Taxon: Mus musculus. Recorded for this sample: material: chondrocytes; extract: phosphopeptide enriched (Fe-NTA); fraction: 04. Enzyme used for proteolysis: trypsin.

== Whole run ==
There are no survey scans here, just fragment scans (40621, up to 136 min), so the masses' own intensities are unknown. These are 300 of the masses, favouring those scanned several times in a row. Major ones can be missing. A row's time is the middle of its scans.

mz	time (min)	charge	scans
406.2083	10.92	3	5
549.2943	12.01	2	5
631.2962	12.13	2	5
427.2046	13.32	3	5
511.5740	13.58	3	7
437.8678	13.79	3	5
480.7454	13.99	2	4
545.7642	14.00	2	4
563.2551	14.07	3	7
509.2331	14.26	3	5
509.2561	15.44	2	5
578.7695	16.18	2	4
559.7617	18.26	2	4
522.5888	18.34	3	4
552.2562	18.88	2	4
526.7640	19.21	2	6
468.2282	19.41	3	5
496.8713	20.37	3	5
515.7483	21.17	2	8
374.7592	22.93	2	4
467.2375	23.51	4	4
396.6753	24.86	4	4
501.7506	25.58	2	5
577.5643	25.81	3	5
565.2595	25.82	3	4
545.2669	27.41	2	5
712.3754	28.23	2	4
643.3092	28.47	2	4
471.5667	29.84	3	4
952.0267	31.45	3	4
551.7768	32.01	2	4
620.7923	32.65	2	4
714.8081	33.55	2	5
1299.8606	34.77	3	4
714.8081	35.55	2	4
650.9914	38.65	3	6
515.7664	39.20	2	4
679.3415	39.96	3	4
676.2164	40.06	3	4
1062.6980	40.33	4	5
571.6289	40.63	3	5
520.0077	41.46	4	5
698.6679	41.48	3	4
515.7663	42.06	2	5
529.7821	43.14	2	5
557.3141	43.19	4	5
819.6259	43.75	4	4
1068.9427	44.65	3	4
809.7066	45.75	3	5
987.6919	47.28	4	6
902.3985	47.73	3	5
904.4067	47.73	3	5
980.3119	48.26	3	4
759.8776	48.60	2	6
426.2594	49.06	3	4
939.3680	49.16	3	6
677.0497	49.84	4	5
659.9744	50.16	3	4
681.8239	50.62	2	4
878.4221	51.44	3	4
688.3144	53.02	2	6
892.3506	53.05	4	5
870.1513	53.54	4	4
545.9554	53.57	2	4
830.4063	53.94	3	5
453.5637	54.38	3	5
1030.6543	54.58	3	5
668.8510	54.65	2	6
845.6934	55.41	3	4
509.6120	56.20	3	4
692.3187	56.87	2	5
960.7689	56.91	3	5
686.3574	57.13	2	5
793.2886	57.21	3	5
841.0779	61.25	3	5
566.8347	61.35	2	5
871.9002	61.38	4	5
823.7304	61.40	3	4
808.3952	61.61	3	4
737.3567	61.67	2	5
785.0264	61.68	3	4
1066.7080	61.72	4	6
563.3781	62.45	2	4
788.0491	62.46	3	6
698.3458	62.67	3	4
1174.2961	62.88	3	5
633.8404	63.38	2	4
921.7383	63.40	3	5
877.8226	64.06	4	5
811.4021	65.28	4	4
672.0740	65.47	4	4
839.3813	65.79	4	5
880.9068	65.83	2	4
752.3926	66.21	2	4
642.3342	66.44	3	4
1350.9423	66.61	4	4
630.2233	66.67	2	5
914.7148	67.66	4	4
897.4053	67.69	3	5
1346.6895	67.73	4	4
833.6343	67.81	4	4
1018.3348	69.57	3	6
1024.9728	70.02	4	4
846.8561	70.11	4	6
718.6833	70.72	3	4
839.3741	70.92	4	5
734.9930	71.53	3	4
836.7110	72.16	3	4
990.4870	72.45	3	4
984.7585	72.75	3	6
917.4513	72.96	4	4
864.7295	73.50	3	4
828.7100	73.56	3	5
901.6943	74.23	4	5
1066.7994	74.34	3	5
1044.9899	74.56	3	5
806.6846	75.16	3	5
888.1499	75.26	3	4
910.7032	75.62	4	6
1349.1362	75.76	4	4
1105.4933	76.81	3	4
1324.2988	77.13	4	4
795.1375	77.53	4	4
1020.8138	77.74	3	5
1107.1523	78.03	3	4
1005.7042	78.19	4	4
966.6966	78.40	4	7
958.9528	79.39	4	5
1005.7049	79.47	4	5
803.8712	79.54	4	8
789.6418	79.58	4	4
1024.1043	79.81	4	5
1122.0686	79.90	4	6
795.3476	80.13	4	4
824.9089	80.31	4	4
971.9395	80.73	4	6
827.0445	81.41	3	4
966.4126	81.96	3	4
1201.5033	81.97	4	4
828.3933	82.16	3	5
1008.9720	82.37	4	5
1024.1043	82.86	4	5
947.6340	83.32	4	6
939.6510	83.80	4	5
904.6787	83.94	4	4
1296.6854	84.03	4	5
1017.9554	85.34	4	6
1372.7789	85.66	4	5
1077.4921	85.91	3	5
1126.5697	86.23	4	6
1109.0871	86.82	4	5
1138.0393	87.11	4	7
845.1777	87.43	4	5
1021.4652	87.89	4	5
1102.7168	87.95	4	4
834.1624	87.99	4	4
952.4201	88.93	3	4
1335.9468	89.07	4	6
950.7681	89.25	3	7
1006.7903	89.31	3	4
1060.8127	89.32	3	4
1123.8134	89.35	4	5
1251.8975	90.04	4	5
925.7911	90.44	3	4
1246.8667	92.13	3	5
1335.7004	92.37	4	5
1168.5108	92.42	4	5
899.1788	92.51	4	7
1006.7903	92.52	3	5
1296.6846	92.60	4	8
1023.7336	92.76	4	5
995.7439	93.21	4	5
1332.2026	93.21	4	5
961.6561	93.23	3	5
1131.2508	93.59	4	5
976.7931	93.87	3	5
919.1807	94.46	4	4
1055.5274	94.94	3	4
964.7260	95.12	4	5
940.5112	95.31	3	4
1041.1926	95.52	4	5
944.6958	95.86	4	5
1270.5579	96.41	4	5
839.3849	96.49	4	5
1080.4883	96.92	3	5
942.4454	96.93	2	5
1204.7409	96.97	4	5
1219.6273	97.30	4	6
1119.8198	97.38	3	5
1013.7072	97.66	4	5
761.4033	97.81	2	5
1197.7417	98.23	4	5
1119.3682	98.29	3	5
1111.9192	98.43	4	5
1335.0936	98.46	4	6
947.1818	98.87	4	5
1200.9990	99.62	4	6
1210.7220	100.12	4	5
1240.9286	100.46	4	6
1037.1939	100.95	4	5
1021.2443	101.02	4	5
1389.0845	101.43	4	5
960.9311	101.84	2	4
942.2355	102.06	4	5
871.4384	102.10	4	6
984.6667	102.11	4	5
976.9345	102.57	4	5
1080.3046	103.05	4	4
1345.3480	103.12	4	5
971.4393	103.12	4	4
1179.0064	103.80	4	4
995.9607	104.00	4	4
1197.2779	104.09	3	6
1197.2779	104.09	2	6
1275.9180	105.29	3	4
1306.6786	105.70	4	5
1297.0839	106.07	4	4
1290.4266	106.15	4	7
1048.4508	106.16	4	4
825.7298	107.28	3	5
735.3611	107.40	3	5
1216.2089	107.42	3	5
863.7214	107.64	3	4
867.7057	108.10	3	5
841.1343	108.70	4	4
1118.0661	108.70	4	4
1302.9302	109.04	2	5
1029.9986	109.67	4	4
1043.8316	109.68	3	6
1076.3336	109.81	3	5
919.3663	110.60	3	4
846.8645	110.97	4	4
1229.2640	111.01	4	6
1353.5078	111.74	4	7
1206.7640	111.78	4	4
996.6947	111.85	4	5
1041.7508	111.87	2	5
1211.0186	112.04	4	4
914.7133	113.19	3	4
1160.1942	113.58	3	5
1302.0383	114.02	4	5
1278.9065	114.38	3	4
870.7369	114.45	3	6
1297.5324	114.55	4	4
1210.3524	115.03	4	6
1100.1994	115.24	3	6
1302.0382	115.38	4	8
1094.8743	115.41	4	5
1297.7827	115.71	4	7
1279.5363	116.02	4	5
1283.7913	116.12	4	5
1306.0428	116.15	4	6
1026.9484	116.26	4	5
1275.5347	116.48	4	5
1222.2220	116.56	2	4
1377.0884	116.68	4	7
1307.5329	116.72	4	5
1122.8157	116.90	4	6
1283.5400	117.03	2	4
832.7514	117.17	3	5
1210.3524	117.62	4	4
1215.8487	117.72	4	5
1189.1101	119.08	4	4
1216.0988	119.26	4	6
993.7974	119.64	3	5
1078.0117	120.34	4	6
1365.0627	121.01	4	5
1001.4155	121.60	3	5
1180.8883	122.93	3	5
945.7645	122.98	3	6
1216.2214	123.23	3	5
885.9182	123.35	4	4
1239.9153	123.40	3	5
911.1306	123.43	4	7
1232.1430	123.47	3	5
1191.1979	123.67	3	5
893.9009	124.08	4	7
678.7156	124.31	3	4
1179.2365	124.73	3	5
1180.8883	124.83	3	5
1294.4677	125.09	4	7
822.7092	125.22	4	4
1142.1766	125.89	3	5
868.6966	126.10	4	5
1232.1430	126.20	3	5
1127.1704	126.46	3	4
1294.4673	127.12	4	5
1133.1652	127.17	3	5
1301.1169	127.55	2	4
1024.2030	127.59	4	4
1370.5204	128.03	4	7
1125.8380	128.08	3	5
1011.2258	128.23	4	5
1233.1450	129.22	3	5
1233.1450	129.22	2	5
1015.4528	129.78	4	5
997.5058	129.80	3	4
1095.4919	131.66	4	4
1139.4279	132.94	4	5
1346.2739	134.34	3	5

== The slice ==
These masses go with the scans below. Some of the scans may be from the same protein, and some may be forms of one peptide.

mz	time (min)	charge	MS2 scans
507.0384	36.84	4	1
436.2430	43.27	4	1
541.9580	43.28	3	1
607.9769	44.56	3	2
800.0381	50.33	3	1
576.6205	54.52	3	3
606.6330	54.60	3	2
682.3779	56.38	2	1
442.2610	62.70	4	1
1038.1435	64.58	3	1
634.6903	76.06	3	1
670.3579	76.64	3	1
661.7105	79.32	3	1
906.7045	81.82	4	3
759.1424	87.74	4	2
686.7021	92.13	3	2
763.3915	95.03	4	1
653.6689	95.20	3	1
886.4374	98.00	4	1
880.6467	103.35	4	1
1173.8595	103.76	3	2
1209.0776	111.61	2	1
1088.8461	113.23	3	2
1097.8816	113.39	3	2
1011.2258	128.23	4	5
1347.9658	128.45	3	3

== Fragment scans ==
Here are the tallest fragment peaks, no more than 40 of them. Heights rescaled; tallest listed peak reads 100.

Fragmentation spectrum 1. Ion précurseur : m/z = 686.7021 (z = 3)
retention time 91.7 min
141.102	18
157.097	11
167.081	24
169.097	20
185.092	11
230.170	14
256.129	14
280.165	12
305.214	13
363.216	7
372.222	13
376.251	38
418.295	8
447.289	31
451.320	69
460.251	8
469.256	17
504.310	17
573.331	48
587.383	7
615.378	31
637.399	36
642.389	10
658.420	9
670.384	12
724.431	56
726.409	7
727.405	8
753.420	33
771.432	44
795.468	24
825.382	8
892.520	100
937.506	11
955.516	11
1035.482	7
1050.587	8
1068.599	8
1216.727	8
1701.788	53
Annotated peaks: 451.320: y1 +K[TMTpro] | 637.399: y2 +W | 724.431: y3 +S | 795.468: y4 +A | 892.520: y5 +P | 376.251: b1 +[TMTpro]-A | 504.310: b2 +Q | 573.331: b3-H3PO4 | 670.384: b4-H3PO4 | 771.432: b5-H3PO4 | 955.516: b7-H3PO4 | 1035.482: b7-H2O | 1068.599: b8-H3PO4 | 141.102: int PA-CO | 157.097: int PS-CO | 167.081: int PS-H2O | 169.097: int PA | 185.092: int PS | 256.129: int PAS | 305.214: whole tag
Leading candidate: [TMTpro]-AQS[Phospho]PTPSLPASWK[TMTpro]
Confidence: very likely, 90%
Alternative assignments: [TMTpro]-AQSPT[Phospho]PSLPASWK[TMTpro] [long shot, 5%]
Positional isomers that this scan does not fully resolve.
Protein: Synaptopodin-2 (Synpo2, Q91YE8)

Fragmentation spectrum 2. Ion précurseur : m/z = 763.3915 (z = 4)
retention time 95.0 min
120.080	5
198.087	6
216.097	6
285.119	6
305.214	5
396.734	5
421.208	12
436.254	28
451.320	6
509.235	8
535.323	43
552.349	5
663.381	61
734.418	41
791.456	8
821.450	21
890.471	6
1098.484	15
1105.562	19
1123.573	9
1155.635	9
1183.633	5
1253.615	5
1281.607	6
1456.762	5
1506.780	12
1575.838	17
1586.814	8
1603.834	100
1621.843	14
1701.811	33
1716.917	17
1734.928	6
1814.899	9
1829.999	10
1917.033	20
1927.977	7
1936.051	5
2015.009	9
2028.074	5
Annotated peaks: 421.208: y4 | 1701.811: y15 | 1814.899: y16 +L | 1927.977: y17 +L | 2015.009: y18 +S | 436.254: b1 +[TMTpro]-M | 535.323: b2 +V | 663.381: b3 +Q | 734.418: b4 +A | 821.450: b5 +S | 1123.573: b8 +SQS | 1506.780: y14-H3PO4 | 1603.834: y15-H3PO4 | 1716.917: y16-H3PO4 | 1829.999: y17-H3PO4 | 1917.033: y18-H3PO4 | 890.471: b6-H2O | 1105.562: b8-H2O | 198.087: int SQ-H2O | 216.097: int SQ | 509.235: int PPAQD | 120.080: immonium F | 305.214: whole tag
Leading candidate: [TMTpro]-MVQASSQSLLPPAQDRPRS[Phospho]PVPSAF
Confidence: very likely, 85%
Alternative assignments: none found
Protein: Serine/arginine repetitive matrix protein 2 (Srrm2, Q8BTI8)

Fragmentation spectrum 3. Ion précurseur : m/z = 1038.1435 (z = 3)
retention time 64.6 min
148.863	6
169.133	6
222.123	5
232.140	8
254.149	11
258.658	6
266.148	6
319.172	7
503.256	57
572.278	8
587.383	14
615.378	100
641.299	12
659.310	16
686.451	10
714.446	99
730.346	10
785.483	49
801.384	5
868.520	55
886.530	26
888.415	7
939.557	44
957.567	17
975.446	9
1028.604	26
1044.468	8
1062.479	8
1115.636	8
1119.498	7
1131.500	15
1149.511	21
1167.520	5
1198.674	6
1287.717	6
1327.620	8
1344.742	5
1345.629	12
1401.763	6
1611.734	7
Annotated peaks: 232.140: y2 +GR | 319.172: y3 +S | 503.256: y5 +PS | 615.378: b4 | 714.446: b5 +V | 785.483: b6 +A | 886.530: b7 +T | 957.567: b8 +A | 1028.604: b9 +A | 1115.636: b10 +S | 1287.717: b12 +TA | 1344.742: b13 +G | 1401.763: b14 +G | 572.278: y6-H3PO4 | 659.310: y7-H3PO4 | 730.346: y8-H3PO4 | 801.384: y9-H3PO4 | 888.415: y10-H3PO4 | 975.446: y11-H3PO4 | 1062.479: y12-H3PO4 | 1149.511: y13-H3PO4 | 1345.629: y15-H3PO4 | 868.520: b7-H2O | 939.557: b8-H2O | 1198.674: b11-H2O | 587.383: a4 | 686.451: a5 | 254.149: int GPV
Leading candidate: [TMTpro]-GGPVVATAASTAGGTS[Phospho]PVSSSSAASS[Phospho]PSSGR
Confidence: very likely, 90%
Alternative assignments: [TMTpro]-GGPVVATAASTAGGT[Phospho]SPVSSSSAASS[Phospho]PSSGR [long shot, 5%]
Positional isomers that this scan does not fully resolve.
Protein: Krueppel-like factor 16 (Klf16, P58334)

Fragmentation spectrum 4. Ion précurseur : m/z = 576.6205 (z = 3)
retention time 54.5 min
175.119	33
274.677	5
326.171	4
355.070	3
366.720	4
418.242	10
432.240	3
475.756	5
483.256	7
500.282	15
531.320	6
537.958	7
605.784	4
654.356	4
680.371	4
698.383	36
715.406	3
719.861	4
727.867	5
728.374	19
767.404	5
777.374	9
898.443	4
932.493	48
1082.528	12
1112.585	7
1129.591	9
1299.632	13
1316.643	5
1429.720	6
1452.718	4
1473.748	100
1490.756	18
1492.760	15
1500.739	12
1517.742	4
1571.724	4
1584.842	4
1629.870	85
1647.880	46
Annotated peaks: 175.119: y1 +R | 500.282: y4 +PLD | 698.383: y6 +PT | 274.677: b2(2+) +[TMTpro]-SR | 366.720: b4(2+) +PS | 432.240: b5(2+) +M | 719.861: b10(2+) | 777.374: b11(2+) +D | 483.256: y4-NH3 | 680.371: y6-H2O | 767.404: y7-H3PO4 | 898.443: y8-H3PO4 | 1082.528: y10-H3PO4 | 531.320: b2-NH3 | 715.406: b4-NH3 | 932.493: b6-H3PO4 | 605.784: b8-H2O(2+) | 326.171: int PLD
Leading candidate: [TMTpro]-SRPSMS[Phospho]PTPLDR
Confidence: very likely, 90%
Alternative assignments: none found
Protein: Serine/arginine repetitive matrix protein 2 (Srrm2, Q8BTI8)

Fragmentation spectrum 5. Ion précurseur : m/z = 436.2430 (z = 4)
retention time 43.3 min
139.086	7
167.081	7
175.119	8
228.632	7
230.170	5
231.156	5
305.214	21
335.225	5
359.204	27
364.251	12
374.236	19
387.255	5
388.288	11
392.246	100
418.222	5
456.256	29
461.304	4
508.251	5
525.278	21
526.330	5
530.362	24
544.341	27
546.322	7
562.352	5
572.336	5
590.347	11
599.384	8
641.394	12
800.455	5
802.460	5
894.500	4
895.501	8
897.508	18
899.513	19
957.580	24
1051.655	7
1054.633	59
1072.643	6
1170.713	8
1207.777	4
Annotated peaks: 175.119: y1 +R | 359.204: y3 +PS | 456.256: y4 +P | 228.632: y4(2+) | 392.246: b1 +[TMTpro]-S | 590.347: b3 +PT | 525.278: y5-H3PO4 | 957.580: y6-H3PO4 | 1054.633: y7-H3PO4 | 572.336: b3-H2O | 364.251: a1 | 461.304: a2 | 562.352: a3 | 530.362: int PK[TMTpro] | 305.214: whole tag
Leading candidate: [TMTpro]-SPTPK[TMTpro]S[Phospho]PPSR
Confidence: near certain, 98%
Alternative assignments: none found
Protein: Alpha-parvin (Parva, Q9EPC1)

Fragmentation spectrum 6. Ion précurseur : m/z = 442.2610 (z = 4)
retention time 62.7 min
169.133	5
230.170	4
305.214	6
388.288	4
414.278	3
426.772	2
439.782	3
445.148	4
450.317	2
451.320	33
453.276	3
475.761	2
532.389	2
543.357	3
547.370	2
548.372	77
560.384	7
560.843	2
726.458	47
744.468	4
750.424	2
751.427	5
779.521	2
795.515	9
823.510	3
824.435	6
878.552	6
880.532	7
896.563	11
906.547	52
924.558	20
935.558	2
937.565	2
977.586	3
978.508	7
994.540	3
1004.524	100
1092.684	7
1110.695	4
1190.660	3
Annotated peaks: 451.320: y1 +K[TMTpro] | 548.372: y2 +P | 560.384: b2 +[TMTpro]-RV | 824.435: b4 +PS[Phospho] | 543.357: b2-NH3 | 726.458: b4-H3PO4 | 823.510: b5-H3PO4 | 924.558: b6-H3PO4 | 1004.524: b6-H2O | 560.843: b8-H3PO4(2+) | 532.389: a2 | 305.214: whole tag
Leading candidate: [TMTpro]-RVPS[Phospho]PTPVPK[TMTpro]
Confidence: toss-up, 60%
Alternative assignments: [TMTpro]-RVPSPT[Phospho]PVPK[TMTpro] [long shot, 35%]
Positional isomers that this scan does not fully resolve.
Protein: Serine/arginine repetitive matrix protein 2 (Srrm2, Q8BTI8)

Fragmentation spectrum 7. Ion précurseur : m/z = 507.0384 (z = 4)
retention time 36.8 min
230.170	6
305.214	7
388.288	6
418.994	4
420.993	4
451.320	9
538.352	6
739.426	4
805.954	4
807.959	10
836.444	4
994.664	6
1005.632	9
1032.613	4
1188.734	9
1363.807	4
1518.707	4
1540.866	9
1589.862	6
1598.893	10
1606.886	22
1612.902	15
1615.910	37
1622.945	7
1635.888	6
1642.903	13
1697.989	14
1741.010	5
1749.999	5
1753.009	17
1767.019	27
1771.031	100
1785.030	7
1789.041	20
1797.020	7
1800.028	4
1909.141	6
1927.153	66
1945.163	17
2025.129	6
Annotated peaks: 451.320: y1 +K[TMTpro] | 538.352: y2 +S | 739.426: y5 +GGS | 1005.632: b3-NH3 | 1188.734: b5-H3PO4 | 994.664: a3 | 2025.129: precursor | 305.214: whole tag
Leading candidate: [TMTpro]-ERK[TMTpro]PS[Phospho]GGSSK[TMTpro]
Confidence: very likely, 85%
Alternative assignments: none found
Protein: General transcription factor IIF subunit 1 (Gtf2f1, Q3THK3)

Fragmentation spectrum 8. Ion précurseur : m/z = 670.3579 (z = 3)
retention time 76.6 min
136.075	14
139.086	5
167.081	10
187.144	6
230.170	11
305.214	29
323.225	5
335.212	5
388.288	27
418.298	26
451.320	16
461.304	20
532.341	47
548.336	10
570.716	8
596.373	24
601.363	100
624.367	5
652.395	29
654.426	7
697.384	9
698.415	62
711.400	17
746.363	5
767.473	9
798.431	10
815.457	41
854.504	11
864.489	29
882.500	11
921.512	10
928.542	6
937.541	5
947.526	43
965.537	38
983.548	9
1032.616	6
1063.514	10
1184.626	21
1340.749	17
Annotated peaks: 652.395: y3 +K[TMTpro]NS | 815.457: y4 +Y | 928.542: y5 +I | 418.298: b1 +[TMTpro]-L | 532.341: b2 +N | 798.431: y4-NH3 | 601.363: b3-H3PO4 | 698.415: b4-H3PO4 | 882.500: b6-H3PO4 | 983.548: b7-H3PO4 | 1063.514: b7-H2O | 596.373: int YK[TMTpro] | 136.075: immonium Y | 305.214: whole tag
Leading candidate: [TMTpro]-LNS[Phospho]PPSTIYK[TMTpro]NS
Confidence: near certain, 98%
Alternative assignments: none found
Protein: Fibronectin type III domain-containing protein 3B (Fndc3b, Q6NWW9)

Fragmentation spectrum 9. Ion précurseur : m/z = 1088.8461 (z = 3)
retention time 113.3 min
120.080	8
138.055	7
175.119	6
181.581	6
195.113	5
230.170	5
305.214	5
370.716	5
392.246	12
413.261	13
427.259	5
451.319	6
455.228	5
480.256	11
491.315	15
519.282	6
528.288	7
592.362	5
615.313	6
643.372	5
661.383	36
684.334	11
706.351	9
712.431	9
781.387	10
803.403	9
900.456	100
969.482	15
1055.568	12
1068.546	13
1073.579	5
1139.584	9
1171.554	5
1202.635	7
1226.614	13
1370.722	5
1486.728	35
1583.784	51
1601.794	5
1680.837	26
Annotated peaks: 175.119: y1 +R | 480.256: y4 +AFS | 706.351: y6 +PE | 803.403: y7 +P | 900.456: y8 +P | 392.246: b1 +[TMTpro]-S | 491.315: b2 +V | 592.362: b3 +T | 1171.554: b8 | 1068.546: y10-H3PO4 | 1139.584: y11-H3PO4 | 1226.614: y12-H3PO4 | 661.383: b4-H3PO4 | 1073.579: b8-H3PO4 | 195.113: int PP | 455.228: int PPPY | 615.313: int PPYSAV | 120.080: immonium F | 305.214: whole tag
Leading candidate: [TMTpro]-SVTS[Phospho]PISDFPAPPPYSAVS[Phospho]PPPEAFSR
Confidence: very likely, 85%
Alternative assignments: [TMTpro]-SVTSPIS[Phospho]DFPAPPPYSAVS[Phospho]PPPEAFSR [long shot, 15%]
Positional isomers that this scan does not fully resolve.
Protein: Synaptopodin-2 (Synpo2, Q91YE8)

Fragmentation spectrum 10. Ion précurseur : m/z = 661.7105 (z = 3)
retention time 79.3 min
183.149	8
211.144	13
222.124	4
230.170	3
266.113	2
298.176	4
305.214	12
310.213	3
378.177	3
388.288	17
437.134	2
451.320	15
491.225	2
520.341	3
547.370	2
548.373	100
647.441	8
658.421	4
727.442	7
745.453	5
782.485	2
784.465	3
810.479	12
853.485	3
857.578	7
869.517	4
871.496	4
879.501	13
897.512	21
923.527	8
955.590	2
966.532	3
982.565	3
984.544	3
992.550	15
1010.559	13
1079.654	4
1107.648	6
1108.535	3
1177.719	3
Annotated peaks: 451.320: y1 +K[TMTpro] | 548.373: y2 +P | 647.441: y3 +V | 857.578: y5 +PL | 784.465: y8-NH3(2+) | 1108.535: b7-H2O | 310.213: int PLV | 658.421: int PQK[TMTpro] | 745.453: int SPQK[TMTpro] | 305.214: whole tag
Leading candidate: [Acetyl]-ATSPQK[TMTpro]S[Phospho]PLVPK[TMTpro]
Confidence: toss-up, 55%
Alternative assignments: [Acetyl]-ATS[Phospho]PQK[TMTpro]SPLVPK[TMTpro] [long shot, 30%]
Positional isomers that this scan does not fully resolve.
Protein: Alpha-parvin (Parva, Q9EPC1)

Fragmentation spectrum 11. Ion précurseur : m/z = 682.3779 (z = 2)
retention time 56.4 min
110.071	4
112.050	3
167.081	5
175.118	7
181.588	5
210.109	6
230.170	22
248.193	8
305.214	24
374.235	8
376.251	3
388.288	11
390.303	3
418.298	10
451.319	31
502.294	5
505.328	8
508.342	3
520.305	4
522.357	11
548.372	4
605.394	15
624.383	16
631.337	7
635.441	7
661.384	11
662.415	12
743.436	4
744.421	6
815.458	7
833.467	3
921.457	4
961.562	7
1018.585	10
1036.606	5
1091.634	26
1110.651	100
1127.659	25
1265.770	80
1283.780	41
Annotated peaks: 451.319: y1 +K[TMTpro] | 508.342: y2 +G | 605.394: y3 +P | 418.298: b1 +[TMTpro]-L | 505.328: b2 +S | 661.384: b4-H3PO4 | 815.458: b6-H3PO4 | 390.303: a1 | 305.214: whole tag
Leading candidate: [TMTpro]-LSSS[Phospho]PGK[TMTpro]
Confidence: likely, 70%
Alternative assignments: [TMTpro]-LSS[Phospho]SPGK[TMTpro] [long shot, 25%]
Positional isomers that this scan does not fully resolve.
Protein: Activated CDC42 kinase 1 (Tnk2, O54967)

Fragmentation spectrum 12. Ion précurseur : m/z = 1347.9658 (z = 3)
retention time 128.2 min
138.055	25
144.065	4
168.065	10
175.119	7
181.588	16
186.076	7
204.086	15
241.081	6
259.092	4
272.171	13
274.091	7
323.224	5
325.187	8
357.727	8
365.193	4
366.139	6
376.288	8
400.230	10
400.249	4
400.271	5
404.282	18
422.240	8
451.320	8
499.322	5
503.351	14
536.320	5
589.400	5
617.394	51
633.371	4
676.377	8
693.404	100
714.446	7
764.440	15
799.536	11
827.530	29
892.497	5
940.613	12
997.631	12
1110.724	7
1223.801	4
Annotated peaks: 175.119: y1 +R | 272.171: y2 +P | 400.230: y3 +Q | 693.404: y6 +PPV | 764.440: y7 +A | 892.497: y8 +Q | 404.282: b1 +[TMTpro]-V | 503.351: b2 +V | 617.394: b3 +N | 714.446: b4 +P | 827.530: b5 +L | 940.613: b6 +I | 997.631: b7 +G | 1110.724: b8 +L | 1223.801: b9 +L | 676.377: y6-NH3 | 376.288: a1 | 589.400: a3 | 799.536: a5 | 241.081: int EE-H2O | 259.092: int EE | 325.187: int NPL | 422.240: int PPVQ
Leading candidate: [TMTpro]-VVNPLIGLLGEYGGDS[Phospho]DYEEEEEEEQAPPVQPR
Confidence: long shot, 30%
Alternative assignments: [TMTpro]-VVNPLIGLLGEYGGDSDY[Phospho]EEEEEEEQAPPVQPR [long shot, 30%]; [TMTpro]-VVNPLIGLLGEY[Phospho]GGDSDYEEEEEEEQAPPVQPR [long shot, 30%]
Positional isomers that this scan does not fully resolve.
Protein: RNA binding motif protein 6 (Rbm6, S4R1W5)

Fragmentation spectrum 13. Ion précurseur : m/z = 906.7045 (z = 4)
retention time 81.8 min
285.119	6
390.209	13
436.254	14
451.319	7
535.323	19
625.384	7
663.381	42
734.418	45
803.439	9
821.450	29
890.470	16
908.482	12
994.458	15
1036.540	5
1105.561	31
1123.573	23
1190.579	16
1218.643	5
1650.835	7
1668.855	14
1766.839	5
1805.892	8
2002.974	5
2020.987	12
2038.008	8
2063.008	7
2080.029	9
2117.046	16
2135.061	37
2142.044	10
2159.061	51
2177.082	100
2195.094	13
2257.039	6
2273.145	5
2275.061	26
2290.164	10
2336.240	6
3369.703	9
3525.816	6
Compared with scan 2, the neutral mass is about 573.25 Da heavier. Shared peaks include scan 2's b1, b2, b3, b4, b5 and b8. Shifted by that mass: that scan's y4 to 994.458 (y9 here), y15 to 2275.061 (y20 here).
Annotated peaks: 390.209: y3 +QSR | 994.458: y9 | 1190.579: y11 +PV | 1766.839: y15 | 2275.061: y20 | 436.254: b1 +[TMTpro]-M | 535.323: b2 +V | 663.381: b3 +Q | 734.418: b4 +A | 821.450: b5 +S | 908.482: b6 +S | 1036.540: b7 +Q | 1123.573: b8 +S | 1668.855: y15-H3PO4 | 2080.029: y19-H3PO4 | 2177.082: y20-H3PO4 | 2257.039: y20-H2O | 2290.164: y21-H3PO4 | 803.439: b5-H2O | 890.470: b6-H2O | 1105.561: b8-H2O | 1218.643: b9-H2O | 2336.240: b19-H3PO4
Leading candidate: [TMTpro]-MVQASSQSLLPPAQDRPRS[Phospho]PVPSAFSDQSR
Confidence: near certain, 99%
Alternative assignments: none found
Protein: Serine/arginine repetitive matrix protein 2 (Srrm2, Q8BTI8)

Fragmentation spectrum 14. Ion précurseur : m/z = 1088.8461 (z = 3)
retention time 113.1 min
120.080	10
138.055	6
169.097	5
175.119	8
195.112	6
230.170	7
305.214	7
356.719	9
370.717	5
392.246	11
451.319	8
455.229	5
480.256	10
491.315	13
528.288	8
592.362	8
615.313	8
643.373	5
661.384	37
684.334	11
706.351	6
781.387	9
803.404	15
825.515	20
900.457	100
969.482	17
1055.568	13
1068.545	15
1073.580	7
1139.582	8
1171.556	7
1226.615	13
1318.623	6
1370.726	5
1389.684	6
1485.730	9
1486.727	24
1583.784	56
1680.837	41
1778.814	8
The same precursor as scan 9 and at about the same time. Recurring here: that scan's b2, b3, b8, y1, y4, y6, y7 and y8.
Annotated peaks: 175.119: y1 +R | 480.256: y4 +AFS | 706.351: y6 +PE | 803.404: y7 +P | 900.457: y8 +P | 1778.814: y16 | 392.246: b1 +[TMTpro]-S | 491.315: b2 +V | 592.362: b3 +T | 1171.556: b8 | 1318.623: b9 +F | 1486.727: b11 +PA | 1068.545: y10-H3PO4 | 1139.582: y11-H3PO4 | 1226.615: y12-H3PO4 | 1389.684: y13-H3PO4 | 661.384: b4-H3PO4 | 1073.580: b8-H3PO4 | 169.097: int PA | 195.112: int PP | 455.229: int PPPY | 615.313: int PPYSAV | 120.080: immonium F | 305.214: whole tag
Leading candidate: [TMTpro]-SVTS[Phospho]PISDFPAPPPYSAVS[Phospho]PPPEAFSR
Confidence: likely, 80%
Alternative assignments: [TMTpro]-SVTSPIS[Phospho]DFPAPPPYSAVS[Phospho]PPPEAFSR [long shot, 15%]
Positional isomers that this scan does not fully resolve.
Protein: Synaptopodin-2 (Synpo2, Q91YE8)

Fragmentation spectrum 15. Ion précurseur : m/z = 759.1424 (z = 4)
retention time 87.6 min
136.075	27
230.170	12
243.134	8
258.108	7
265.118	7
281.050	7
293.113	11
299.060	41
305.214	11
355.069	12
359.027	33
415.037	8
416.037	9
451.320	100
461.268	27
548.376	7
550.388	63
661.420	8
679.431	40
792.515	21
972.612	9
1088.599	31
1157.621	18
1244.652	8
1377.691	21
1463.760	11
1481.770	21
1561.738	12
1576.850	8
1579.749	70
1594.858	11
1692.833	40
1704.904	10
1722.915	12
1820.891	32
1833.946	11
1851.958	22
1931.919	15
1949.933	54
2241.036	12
Annotated peaks: 451.320: y1 +K[TMTpro] | 550.388: y2 +V | 679.431: y3 +E | 792.515: y4 +L | 1088.599: b4 | 1377.691: b7 +SSD | 1579.749: b9 +SD | 1692.833: b10 +L | 1820.891: b11 +Q | 1949.933: b12 +E | 661.420: y3-H2O | 461.268: b2-H3PO4 | 1157.621: b5-H2O | 1244.652: b6-H2O | 1481.770: b9-H3PO4 | 1561.738: b9-H2O | 1594.858: b10-H3PO4 | 1722.915: b11-H3PO4 | 1851.958: b12-H3PO4 | 1931.919: b12-H2O | 243.134: int EL | 258.108: int QE | 265.118: int EY-CO | 293.113: int EY | 136.075: immonium Y | 305.214: whole tag
Leading candidate: [TMTpro]-SS[Phospho]PK[TMTpro]SSDSDLQEYELEVK[TMTpro]
Confidence: very likely, 90%
Alternative assignments: none found
Protein: Fibronectin type III domain-containing protein 3B (Fndc3b, Q6NWW9)

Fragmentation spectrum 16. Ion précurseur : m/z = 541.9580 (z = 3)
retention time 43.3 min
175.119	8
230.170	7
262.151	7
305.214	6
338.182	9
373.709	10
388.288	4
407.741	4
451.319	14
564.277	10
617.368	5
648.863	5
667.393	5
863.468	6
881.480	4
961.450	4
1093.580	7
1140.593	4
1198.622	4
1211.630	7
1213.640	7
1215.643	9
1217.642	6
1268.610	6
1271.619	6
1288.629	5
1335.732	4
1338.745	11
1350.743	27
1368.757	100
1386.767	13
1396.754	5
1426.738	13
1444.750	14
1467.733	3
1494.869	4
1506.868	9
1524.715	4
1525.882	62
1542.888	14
Annotated peaks: 451.319: y1 +K[TMTpro] | 667.393: y3 +SE | 373.709: b4-H3PO4(2+) | 305.214: whole tag
Leading candidate: [TMTpro]-RSES[Phospho]LSEK[TMTpro]
Confidence: likely, 65%
Alternative assignments: [TMTpro]-RS[Phospho]ESLSEK[TMTpro] [long shot, 25%]
Positional isomers that this scan does not fully resolve.
Protein: Synaptopodin-2 (Synpo2, Q91YE8)

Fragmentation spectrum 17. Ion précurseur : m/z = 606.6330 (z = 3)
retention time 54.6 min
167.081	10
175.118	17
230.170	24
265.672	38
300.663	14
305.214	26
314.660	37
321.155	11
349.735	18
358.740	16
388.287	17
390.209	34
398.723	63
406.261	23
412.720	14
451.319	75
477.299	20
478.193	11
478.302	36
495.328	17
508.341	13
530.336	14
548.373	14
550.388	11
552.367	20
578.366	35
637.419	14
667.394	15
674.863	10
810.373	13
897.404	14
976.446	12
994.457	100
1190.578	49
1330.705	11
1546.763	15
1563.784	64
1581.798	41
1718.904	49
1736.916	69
Against scan 13, the neutral mass is about 1805.91 Da lighter. The peaks in common include scan 13's y3, y9 and y11.
Annotated peaks: 175.118: y1 +R | 390.209: y3 +QS | 810.373: y7 | 897.404: y8 +S | 994.457: y9 +P | 1190.578: y11 +PV | 314.660: b2(2+) +[TMTpro]-RS[Phospho] | 412.720: b4(2+) +PV | 976.446: y9-H2O | 530.336: b2-H3PO4 | 265.672: b2-H3PO4(2+) | 1330.705: b10-H3PO4 | 478.193: int FSDQ | 305.214: whole tag
Leading candidate: [TMTpro]-RS[Phospho]PVPSAFSDQSR
Confidence: near certain, 99%
Alternative assignments: none found
Protein: Serine/arginine repetitive matrix protein 2 (Srrm2, Q8BTI8)

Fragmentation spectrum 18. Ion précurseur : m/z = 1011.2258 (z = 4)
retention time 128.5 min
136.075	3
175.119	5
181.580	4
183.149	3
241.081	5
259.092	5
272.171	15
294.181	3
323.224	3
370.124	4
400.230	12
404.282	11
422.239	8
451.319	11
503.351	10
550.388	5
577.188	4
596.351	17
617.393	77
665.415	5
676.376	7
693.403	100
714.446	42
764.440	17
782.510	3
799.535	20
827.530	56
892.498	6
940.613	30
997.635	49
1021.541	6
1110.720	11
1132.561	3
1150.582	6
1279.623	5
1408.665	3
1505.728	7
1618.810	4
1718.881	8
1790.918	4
Annotated peaks: 175.119: y1 +R | 272.171: y2 +P | 400.230: y3 +Q | 596.351: y5 +PV | 693.403: y6 +P | 764.440: y7 +A | 892.498: y8 +Q | 1021.541: y9 +E | 1150.582: y10 +E | 1279.623: y11 +E | 1408.665: y12 +E | 404.282: b1 +[TMTpro]-V | 503.351: b2 +V | 617.393: b3 +N | 714.446: b4 +P | 827.530: b5 +L | 940.613: b6 +I | 997.635: b7 +G | 1110.720: b8 +L | 676.376: y6-NH3 | 799.535: a5 | 241.081: int EE-H2O | 259.092: int EE | 294.181: int PPV | 422.239: int PPVQ | 136.075: immonium Y
Leading candidate: [TMTpro]-VVNPLIGLLGEYGGDS[Phospho]DYEEEEEEEQAPPVQPR
Confidence: toss-up, 55%
Alternative assignments: [TMTpro]-VVNPLIGLLGEY[Phospho]GGDSDYEEEEEEEQAPPVQPR [long shot, 20%]; [TMTpro]-VVNPLIGLLGEYGGDSDY[Phospho]EEEEEEEQAPPVQPR [long shot, 20%]
Positional isomers that this scan does not fully resolve.
Protein: RNA binding motif protein 6 (Rbm6, S4R1W5)

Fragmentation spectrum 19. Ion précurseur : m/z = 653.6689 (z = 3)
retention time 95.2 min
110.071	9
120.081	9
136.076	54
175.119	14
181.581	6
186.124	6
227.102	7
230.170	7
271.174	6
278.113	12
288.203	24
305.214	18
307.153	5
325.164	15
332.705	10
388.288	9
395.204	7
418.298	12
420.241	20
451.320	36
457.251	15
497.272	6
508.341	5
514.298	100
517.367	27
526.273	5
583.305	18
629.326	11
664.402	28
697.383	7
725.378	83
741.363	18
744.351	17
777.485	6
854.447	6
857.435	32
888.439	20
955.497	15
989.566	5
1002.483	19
Annotated peaks: 175.119: y1 +R | 457.251: y4 +PQG | 418.298: b1 +[TMTpro]-L | 517.367: b2 +V | 664.402: b3 +M[Oxidation] | 777.485: b4 +L | 526.273: y5-H3PO4 | 741.363: y7-H3PO4 | 854.447: y8-H3PO4 | 955.497: y9-H3PO4 | 989.566: b6-H2O | 305.214: whole tag
Leading candidate: [TMTpro]-LVM[Oxidation]LETLSQS[Phospho]PQGR
Confidence: very likely, 95%
Alternative assignments: none found
Protein: Poly(rC)-binding protein 1 (Pcbp1, P60335)

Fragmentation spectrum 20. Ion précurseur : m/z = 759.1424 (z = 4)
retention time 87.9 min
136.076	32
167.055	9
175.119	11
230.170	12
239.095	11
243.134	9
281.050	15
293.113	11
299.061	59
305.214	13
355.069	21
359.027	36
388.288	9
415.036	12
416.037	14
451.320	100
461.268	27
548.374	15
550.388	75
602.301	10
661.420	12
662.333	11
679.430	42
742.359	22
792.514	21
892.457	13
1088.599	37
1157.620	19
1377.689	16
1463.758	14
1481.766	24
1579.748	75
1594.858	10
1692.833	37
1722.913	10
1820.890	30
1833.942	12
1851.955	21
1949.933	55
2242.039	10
Same precursor as scan 15 and at about the same time. Recurring here: scan 15's b9, b10, b11, b12, y1, y2, y3 and y4.
Annotated peaks: 451.320: y1 +K[TMTpro] | 550.388: y2 +V | 679.430: y3 +E | 792.514: y4 +L | 1088.599: b4 | 1377.689: b7 +SSD | 1579.748: b9 +SD | 1692.833: b10 +L | 1820.890: b11 +Q | 1949.933: b12 +E | 2242.039: b14 +YE | 661.420: y3-H2O | 461.268: b2-H3PO4 | 1157.620: b5-H2O | 1481.766: b9-H3PO4 | 1594.858: b10-H3PO4 | 1722.913: b11-H3PO4 | 1851.955: b12-H3PO4 | 243.134: int EL | 293.113: int EY | 136.076: immonium Y | 305.214: whole tag
Leading candidate: [TMTpro]-SS[Phospho]PK[TMTpro]SSDSDLQEYELEVK[TMTpro]
Confidence: very likely, 85%
Alternative assignments: [TMTpro]-S[Phospho]SPK[TMTpro]SSDSDLQEYELEVK[TMTpro] [long shot, 5%]
Positional isomers that this scan does not fully resolve.
Protein: Fibronectin type III domain-containing protein 3B (Fndc3b, Q6NWW9)

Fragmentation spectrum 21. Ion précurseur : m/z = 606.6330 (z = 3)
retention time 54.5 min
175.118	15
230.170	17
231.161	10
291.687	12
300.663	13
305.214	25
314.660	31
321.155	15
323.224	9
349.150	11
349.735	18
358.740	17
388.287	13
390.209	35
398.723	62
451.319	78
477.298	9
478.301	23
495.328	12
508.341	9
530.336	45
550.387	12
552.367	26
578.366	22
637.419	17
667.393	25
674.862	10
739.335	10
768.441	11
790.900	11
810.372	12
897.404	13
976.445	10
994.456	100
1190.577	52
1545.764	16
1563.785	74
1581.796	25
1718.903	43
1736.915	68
The same precursor as scan 17 and at about the same time. Shared peaks include that scan's b2(2+), y1, y3, y7, y8, y9 and y11.
Annotated peaks: 175.118: y1 +R | 390.209: y3 +QS | 739.335: y6 +FSD | 810.372: y7 +A | 897.404: y8 +S | 994.456: y9 +P | 1190.577: y11 +PV | 231.161: b1(2+) +[TMTpro]-R | 314.660: b2(2+) +S[Phospho] | 976.445: y9-H2O | 530.336: b2-H3PO4 | 305.214: whole tag
Leading candidate: [TMTpro]-RS[Phospho]PVPSAFSDQSR
Confidence: near certain, 99%
Alternative assignments: none found
Protein: Serine/arginine repetitive matrix protein 2 (Srrm2, Q8BTI8)

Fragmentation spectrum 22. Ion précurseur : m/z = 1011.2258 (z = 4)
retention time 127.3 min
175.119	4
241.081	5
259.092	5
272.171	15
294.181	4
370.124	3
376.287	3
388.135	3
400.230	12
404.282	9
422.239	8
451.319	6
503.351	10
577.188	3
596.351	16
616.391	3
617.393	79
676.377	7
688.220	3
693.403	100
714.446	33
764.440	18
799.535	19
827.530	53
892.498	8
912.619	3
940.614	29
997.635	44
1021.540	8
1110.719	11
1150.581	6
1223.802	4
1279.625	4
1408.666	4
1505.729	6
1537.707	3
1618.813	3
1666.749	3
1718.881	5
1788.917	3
Annotated peaks: 175.119: y1 +R | 272.171: y2 +P | 400.230: y3 +Q | 596.351: y5 +PV | 693.403: y6 +P | 764.440: y7 +A | 892.498: y8 +Q | 1021.540: y9 +E | 1150.581: y10 +E | 1279.625: y11 +E | 1408.666: y12 +E | 1537.707: y13 +E | 1666.749: y14 +E | 404.282: b1 +[TMTpro]-V | 503.351: b2 +V | 617.393: b3 +N | 714.446: b4 +P | 827.530: b5 +L | 940.614: b6 +I | 997.635: b7 +G | 1110.719: b8 +L | 1223.802: b9 +L | 676.377: y6-NH3 | 376.287: a1 | 799.535: a5 | 912.619: a6 | 241.081: int EE-H2O | 259.092: int EE | 294.181: int PPV | 370.124: int EEE-H2O | 388.135: int EEE | 422.239: int PPVQ
Leading candidate: [TMTpro]-VVNPLIGLLGEYGGDS[Phospho]DYEEEEEEEQAPPVQPR
Confidence: toss-up, 60%
Alternative assignments: [TMTpro]-VVNPLIGLLGEY[Phospho]GGDSDYEEEEEEEQAPPVQPR [long shot, 25%]; [TMTpro]-VVNPLIGLLGEYGGDSDY[Phospho]EEEEEEEQAPPVQPR [long shot, 15%]
Positional isomers that this scan does not fully resolve.
Protein: RNA binding motif protein 6 (Rbm6, S4R1W5)

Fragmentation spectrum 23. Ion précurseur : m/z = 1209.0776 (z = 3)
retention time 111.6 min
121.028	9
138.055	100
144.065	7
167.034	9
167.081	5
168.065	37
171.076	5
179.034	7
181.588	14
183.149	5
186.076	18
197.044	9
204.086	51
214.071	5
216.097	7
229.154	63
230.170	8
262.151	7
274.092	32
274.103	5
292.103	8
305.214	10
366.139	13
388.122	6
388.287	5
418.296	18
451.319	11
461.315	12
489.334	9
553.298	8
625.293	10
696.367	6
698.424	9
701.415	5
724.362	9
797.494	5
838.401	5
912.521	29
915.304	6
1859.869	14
Annotated peaks: none
Leading candidate: no confident match

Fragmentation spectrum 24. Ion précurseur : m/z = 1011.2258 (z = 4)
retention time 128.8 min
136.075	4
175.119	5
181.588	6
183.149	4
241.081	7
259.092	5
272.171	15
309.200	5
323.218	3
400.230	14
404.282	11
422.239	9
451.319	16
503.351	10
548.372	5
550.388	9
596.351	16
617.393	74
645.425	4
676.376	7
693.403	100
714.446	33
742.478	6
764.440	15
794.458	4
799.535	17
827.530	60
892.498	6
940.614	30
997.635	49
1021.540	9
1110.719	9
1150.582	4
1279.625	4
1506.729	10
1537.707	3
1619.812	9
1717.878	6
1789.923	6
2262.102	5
Annotated peaks: 175.119: y1 +R | 272.171: y2 +P | 400.230: y3 +Q | 596.351: y5 +PV | 693.403: y6 +P | 764.440: y7 +A | 892.498: y8 +Q | 1021.540: y9 +E | 1150.582: y10 +E | 1279.625: y11 +E | 1537.707: y13 +EE | 404.282: b1 +[TMTpro]-V | 503.351: b2 +V | 617.393: b3 +N | 714.446: b4 +P | 827.530: b5 +L | 940.614: b6 +I | 997.635: b7 +G | 1110.719: b8 +L | 676.376: y6-NH3 | 799.535: a5 | 241.081: int EE-H2O | 259.092: int EE | 422.239: int PPVQ | 136.075: immonium Y
Leading candidate: [TMTpro]-VVNPLIGLLGEYGGDS[Phospho]DYEEEEEEEQAPPVQPR
Confidence: toss-up, 50%
Alternative assignments: [TMTpro]-VVNPLIGLLGEY[Phospho]GGDSDYEEEEEEEQAPPVQPR [long shot, 25%]; [TMTpro]-VVNPLIGLLGEYGGDSDY[Phospho]EEEEEEEQAPPVQPR [long shot, 25%]
Positional isomers that this scan does not fully resolve.
Protein: RNA binding motif protein 6 (Rbm6, S4R1W5)

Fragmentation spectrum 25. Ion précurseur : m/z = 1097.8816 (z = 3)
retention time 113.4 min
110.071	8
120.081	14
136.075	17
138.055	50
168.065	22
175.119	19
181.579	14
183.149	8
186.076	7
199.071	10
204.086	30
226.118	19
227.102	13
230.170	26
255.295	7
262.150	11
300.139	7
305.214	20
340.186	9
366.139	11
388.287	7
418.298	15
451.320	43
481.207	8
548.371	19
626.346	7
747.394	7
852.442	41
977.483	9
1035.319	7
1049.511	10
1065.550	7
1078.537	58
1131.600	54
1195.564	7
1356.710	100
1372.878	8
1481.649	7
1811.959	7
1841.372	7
Annotated peaks: none
Leading candidate: no peptide assigned

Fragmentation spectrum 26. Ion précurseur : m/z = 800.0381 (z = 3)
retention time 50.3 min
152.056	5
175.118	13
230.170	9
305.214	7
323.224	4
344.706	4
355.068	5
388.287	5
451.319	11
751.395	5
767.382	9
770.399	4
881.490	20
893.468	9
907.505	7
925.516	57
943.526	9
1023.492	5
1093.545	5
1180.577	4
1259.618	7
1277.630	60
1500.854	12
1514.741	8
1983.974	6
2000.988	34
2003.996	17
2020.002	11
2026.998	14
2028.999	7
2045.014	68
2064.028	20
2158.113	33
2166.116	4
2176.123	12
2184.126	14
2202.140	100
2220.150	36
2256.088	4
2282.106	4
Annotated peaks: 175.118: y1 +R | 751.395: y7 | 893.468: y9 +AA | 1093.545: y11 +AE | 1180.577: y12 +S | 1277.630: y13 +P | 1259.618: y13-H2O | 1514.741: y16-H3PO4 | 344.706: b4-H3PO4(2+) | 1023.492: b7-H3PO4 | 767.382: precursor-H3PO4(3+) | 305.214: whole tag
Leading candidate: [TMTpro]-GTS[Phospho]RPGT[Phospho]PSAEAASTSSTLR
Confidence: toss-up, 55%
Alternative assignments: [TMTpro]-GT[Phospho]SRPGT[Phospho]PSAEAASTSSTLR [long shot, 30%]
Positional isomers that this scan does not fully resolve.
Protein: General transcription factor IIF subunit 1 (Gtf2f1, Q3THK3)

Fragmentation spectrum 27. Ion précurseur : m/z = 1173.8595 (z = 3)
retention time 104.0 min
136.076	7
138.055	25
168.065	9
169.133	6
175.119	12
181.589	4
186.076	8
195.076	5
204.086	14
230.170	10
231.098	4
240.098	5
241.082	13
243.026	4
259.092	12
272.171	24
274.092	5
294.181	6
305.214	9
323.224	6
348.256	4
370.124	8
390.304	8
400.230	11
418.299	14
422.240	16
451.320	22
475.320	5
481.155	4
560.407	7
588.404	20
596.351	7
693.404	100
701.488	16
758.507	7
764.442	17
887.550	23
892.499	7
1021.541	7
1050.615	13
Annotated peaks: 175.119: y1 +R | 272.171: y2 +P | 400.230: y3 +Q | 596.351: y5 +PV | 693.404: y6 +P | 764.442: y7 +A | 892.499: y8 +Q | 1021.541: y9 +E | 418.299: b1 +[TMTpro]-I | 475.320: b2 +G | 588.404: b3 +L | 701.488: b4 +L | 758.507: b5 +G | 887.550: b6 +E | 1050.615: b7 +Y | 390.304: a1 | 560.407: a3 | 231.098: int EE-CO | 241.082: int EE-H2O | 259.092: int EE | 294.181: int PPV | 422.240: int PPVQ | 136.076: immonium Y | 305.214: whole tag
Leading candidate: [TMTpro]-IGLLGEYGGDS[Phospho]DYEEEEEEEQAPPVQPR
Confidence: likely, 70%
Alternative assignments: [TMTpro]-IGLLGEYGGDSDY[Phospho]EEEEEEEQAPPVQPR [long shot, 25%]
Positional isomers that this scan does not fully resolve.
Protein: RNA binding motif protein 6 (Rbm6, S4R1W5)

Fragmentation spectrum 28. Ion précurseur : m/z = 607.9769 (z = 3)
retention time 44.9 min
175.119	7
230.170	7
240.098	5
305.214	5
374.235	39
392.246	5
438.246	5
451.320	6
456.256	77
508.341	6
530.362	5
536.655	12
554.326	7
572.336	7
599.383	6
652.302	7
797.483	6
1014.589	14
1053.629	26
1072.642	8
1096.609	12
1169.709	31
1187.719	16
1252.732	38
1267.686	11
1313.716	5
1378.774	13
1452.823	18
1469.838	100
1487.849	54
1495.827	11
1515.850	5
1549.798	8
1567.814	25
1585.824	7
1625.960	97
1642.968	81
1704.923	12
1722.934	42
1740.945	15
Annotated peaks: 175.119: y1 +R | 456.256: y4 +PPS | 438.246: y4-H2O | 1252.732: y9-H3PO4 | 572.336: b3-H3PO4 | 652.302: b3-H2O | 1549.798: b9-H3PO4 | 305.214: whole tag
Leading candidate: [TMTpro]-S[Phospho]PTPK[TMTpro]S[Phospho]PPSR
Confidence: toss-up, 60%
Alternative assignments: [TMTpro]-S[Phospho]PT[Phospho]PK[TMTpro]SPPSR [long shot, 25%]
Positional isomers that this scan does not fully resolve.
Protein: Alpha-parvin (Parva, Q9EPC1)

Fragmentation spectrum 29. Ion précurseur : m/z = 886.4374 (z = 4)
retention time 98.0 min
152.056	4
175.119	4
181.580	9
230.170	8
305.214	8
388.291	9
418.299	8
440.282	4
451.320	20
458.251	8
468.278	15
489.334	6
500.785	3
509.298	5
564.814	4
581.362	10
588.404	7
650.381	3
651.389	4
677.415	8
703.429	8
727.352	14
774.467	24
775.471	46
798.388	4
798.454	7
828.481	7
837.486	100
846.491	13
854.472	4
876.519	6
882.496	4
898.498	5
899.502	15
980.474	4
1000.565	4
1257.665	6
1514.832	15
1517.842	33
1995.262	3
Annotated peaks: 175.119: y1 +R | 458.251: y3 +WP | 727.352: y6 +PGD | 798.388: y7 +A | 418.299: b1 +[TMTpro]-I | 489.334: b2 +A | 588.404: b3 +V | 703.429: b4 +D | 1000.565: b7-H3PO4 | 1257.665: b9-H3PO4 | 305.214: whole tag
Leading candidate: [TMTpro]-IAVDLS[Phospho]DQEEETAGK[TMTpro]NENLAPGDWPR
Confidence: very likely, 90%
Alternative assignments: none found
Protein: tRNA (guanine(26)-N(2))-dimethyltransferase (Trmt1, Q3TX08)

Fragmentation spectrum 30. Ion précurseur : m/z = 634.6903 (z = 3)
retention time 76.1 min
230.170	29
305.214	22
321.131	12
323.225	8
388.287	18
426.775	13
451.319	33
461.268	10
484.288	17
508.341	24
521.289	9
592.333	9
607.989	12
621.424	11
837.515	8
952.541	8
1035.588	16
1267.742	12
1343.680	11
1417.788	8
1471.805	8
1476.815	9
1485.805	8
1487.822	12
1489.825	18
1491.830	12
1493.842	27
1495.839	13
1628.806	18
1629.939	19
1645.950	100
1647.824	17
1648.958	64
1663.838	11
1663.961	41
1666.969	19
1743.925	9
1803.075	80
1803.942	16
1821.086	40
Annotated peaks: 451.319: y1 +K[TMTpro] | 508.341: y2 +G | 621.424: y3 +L | 426.775: b2(2+) +[TMTpro]-K[TMTpro]D | 484.288: b3(2+) +D | 837.515: y5-H3PO4 | 952.541: y6-H3PO4 | 592.333: b5-H3PO4(2+) | 305.214: whole tag
Leading candidate: [TMTpro]-K[TMTpro]DDS[Phospho]FLGK[TMTpro]
Confidence: very likely, 90%
Alternative assignments: none found
Protein: Alpha-parvin (Parva, Q9EPC1)

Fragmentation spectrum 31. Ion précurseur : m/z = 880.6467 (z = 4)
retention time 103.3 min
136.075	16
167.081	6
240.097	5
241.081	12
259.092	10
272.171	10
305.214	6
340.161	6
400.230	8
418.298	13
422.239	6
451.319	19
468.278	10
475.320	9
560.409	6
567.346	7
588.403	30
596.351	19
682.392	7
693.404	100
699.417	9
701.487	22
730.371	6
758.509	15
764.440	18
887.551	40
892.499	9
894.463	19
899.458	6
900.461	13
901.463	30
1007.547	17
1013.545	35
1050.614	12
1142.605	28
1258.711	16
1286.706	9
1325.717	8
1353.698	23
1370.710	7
Annotated peaks: 272.171: y2 +PR | 400.230: y3 +Q | 596.351: y5 +PV | 693.404: y6 +P | 764.440: y7 +A | 892.499: y8 +Q | 418.298: b1 +[TMTpro]-I | 475.320: b2 +G | 588.403: b3 +L | 701.487: b4 +L | 758.509: b5 +G | 887.551: b6 +E | 1050.614: b7 +Y | 560.409: a3 | 241.081: int EE-H2O | 259.092: int EE | 422.239: int PPVQ | 136.075: immonium Y | 305.214: whole tag
Leading candidate: [TMTpro]-IGLLGEYGGDS[Phospho]DYEEEEEEEQAPPVQPR
Confidence: toss-up, 55%
Alternative assignments: [TMTpro]-IGLLGEYGGDSDY[Phospho]EEEEEEEQAPPVQPR [long shot, 30%]
Positional isomers that this scan does not fully resolve.
Protein: RNA binding motif protein 6 (Rbm6, S4R1W5)

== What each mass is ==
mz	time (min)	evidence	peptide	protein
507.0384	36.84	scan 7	[TMTpro]-ERK[TMTpro]PS[Phospho]GGSSK[TMTpro]	Gtf2f1
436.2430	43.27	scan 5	[TMTpro]-SPTPK[TMTpro]S[Phospho]PPSR	Parva
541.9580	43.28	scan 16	[TMTpro]-RSES[Phospho]LSEK[TMTpro] (site uncertain)	Synpo2
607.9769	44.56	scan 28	[TMTpro]-S[Phospho]PTPK[TMTpro]S[Phospho]PPSR (site uncertain)	Parva
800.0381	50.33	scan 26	[TMTpro]-GTS[Phospho]RPGT[Phospho]PSAEAASTSSTLR (site uncertain)	Gtf2f1
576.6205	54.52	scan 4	[TMTpro]-SRPSMS[Phospho]PTPLDR	Srrm2
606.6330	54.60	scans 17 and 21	[TMTpro]-RS[Phospho]PVPSAFSDQSR	Srrm2
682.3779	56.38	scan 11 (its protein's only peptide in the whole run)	[TMTpro]-LSSS[Phospho]PGK[TMTpro] (site uncertain)	Tnk2 (rests on one peptide)
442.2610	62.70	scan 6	[TMTpro]-RVPS[Phospho]PTPVPK[TMTpro] (site uncertain)	Srrm2
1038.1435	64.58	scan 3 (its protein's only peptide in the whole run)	[TMTpro]-GGPVVATAASTAGGTS[Phospho]PVSSSSAASS[Phospho]PSSGR (site uncertain)	Klf16 (rests on one peptide)
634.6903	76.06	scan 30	[TMTpro]-K[TMTpro]DDS[Phospho]FLGK[TMTpro]	Parva
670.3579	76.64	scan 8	[TMTpro]-LNS[Phospho]PPSTIYK[TMTpro]NS	Fndc3b
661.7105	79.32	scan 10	[Acetyl]-ATSPQK[TMTpro]S[Phospho]PLVPK[TMTpro] (site uncertain)	Parva
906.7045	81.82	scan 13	[TMTpro]-MVQASSQSLLPPAQDRPRS[Phospho]PVPSAFSDQSR	Srrm2
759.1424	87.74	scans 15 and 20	[TMTpro]-SS[Phospho]PK[TMTpro]SSDSDLQEYELEVK[TMTpro]	Fndc3b
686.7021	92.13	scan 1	[TMTpro]-AQS[Phospho]PTPSLPASWK[TMTpro] (site uncertain)	Synpo2
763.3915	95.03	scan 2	[TMTpro]-MVQASSQSLLPPAQDRPRS[Phospho]PVPSAF	Srrm2
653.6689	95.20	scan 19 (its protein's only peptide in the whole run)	[TMTpro]-LVM[Oxidation]LETLSQS[Phospho]PQGR	Pcbp1 (rests on one peptide)
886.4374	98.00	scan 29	[TMTpro]-IAVDLS[Phospho]DQEEETAGK[TMTpro]NENLAPGDWPR	Trmt1
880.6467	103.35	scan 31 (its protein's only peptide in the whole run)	[TMTpro]-IGLLGEYGGDS[Phospho]DYEEEEEEEQAPPVQPR (site uncertain)	Rbm6 (rests on one peptide)
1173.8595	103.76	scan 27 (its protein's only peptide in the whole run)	[TMTpro]-IGLLGEYGGDS[Phospho]DYEEEEEEEQAPPVQPR (site uncertain)	Rbm6 (rests on one peptide)
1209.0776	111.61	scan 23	unassigned	-
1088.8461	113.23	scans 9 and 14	[TMTpro]-SVTS[Phospho]PISDFPAPPPYSAVS[Phospho]PPPEAFSR (site uncertain)	Synpo2
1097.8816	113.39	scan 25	unassigned	-
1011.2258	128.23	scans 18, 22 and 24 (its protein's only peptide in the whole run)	[TMTpro]-VVNPLIGLLGEYGGDS[Phospho]DYEEEEEEEQAPPVQPR (site uncertain)	Rbm6 (rests on one peptide)
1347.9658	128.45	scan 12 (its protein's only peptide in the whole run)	[TMTpro]-VVNPLIGLLGEYGGDS[Phospho]DYEEEEEEEQAPPVQPR (site uncertain)	Rbm6 (rests on one peptide)

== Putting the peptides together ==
- Scans 1, 9, 14 and 16: 3 peptides of Synaptopodin-2 (Synpo2, Q91YE8). These scans cover residues 350-357, 600-626 and 893-905 of its 1087 residues.
- Scans 2, 4, 6, 13, 17 and 21: 5 peptides of Serine/arginine repetitive matrix protein 2 (Srrm2, Q8BTI8). These scans cover residues 2070-2081, 2386-2415 and 2532-2541 of its 2703 residues.
- Scans 5, 10, 28 and 30: 3 peptides of Alpha-parvin (Parva, Q9EPC1). These scans cover residues 2-23 and 25-32 of its 372 residues.
- Scans 7 and 26: 2 peptides of General transcription factor IIF subunit 1 (Gtf2f1, Q3THK3). These scans cover residues 373-402 of its 508 residues.
- Scans 8, 15 and 20: 2 peptides of Fibronectin type III domain-containing protein 3B (Fndc3b, Q6NWW9). These scans cover residues 206-217 and 256-273 of its 1207 residues.
- Scans 12, 18, 22, 24, 27 and 31: 2 peptides of RNA binding motif protein 6 (Rbm6, S4R1W5). These scans cover residues 894-926 of its 1118 residues.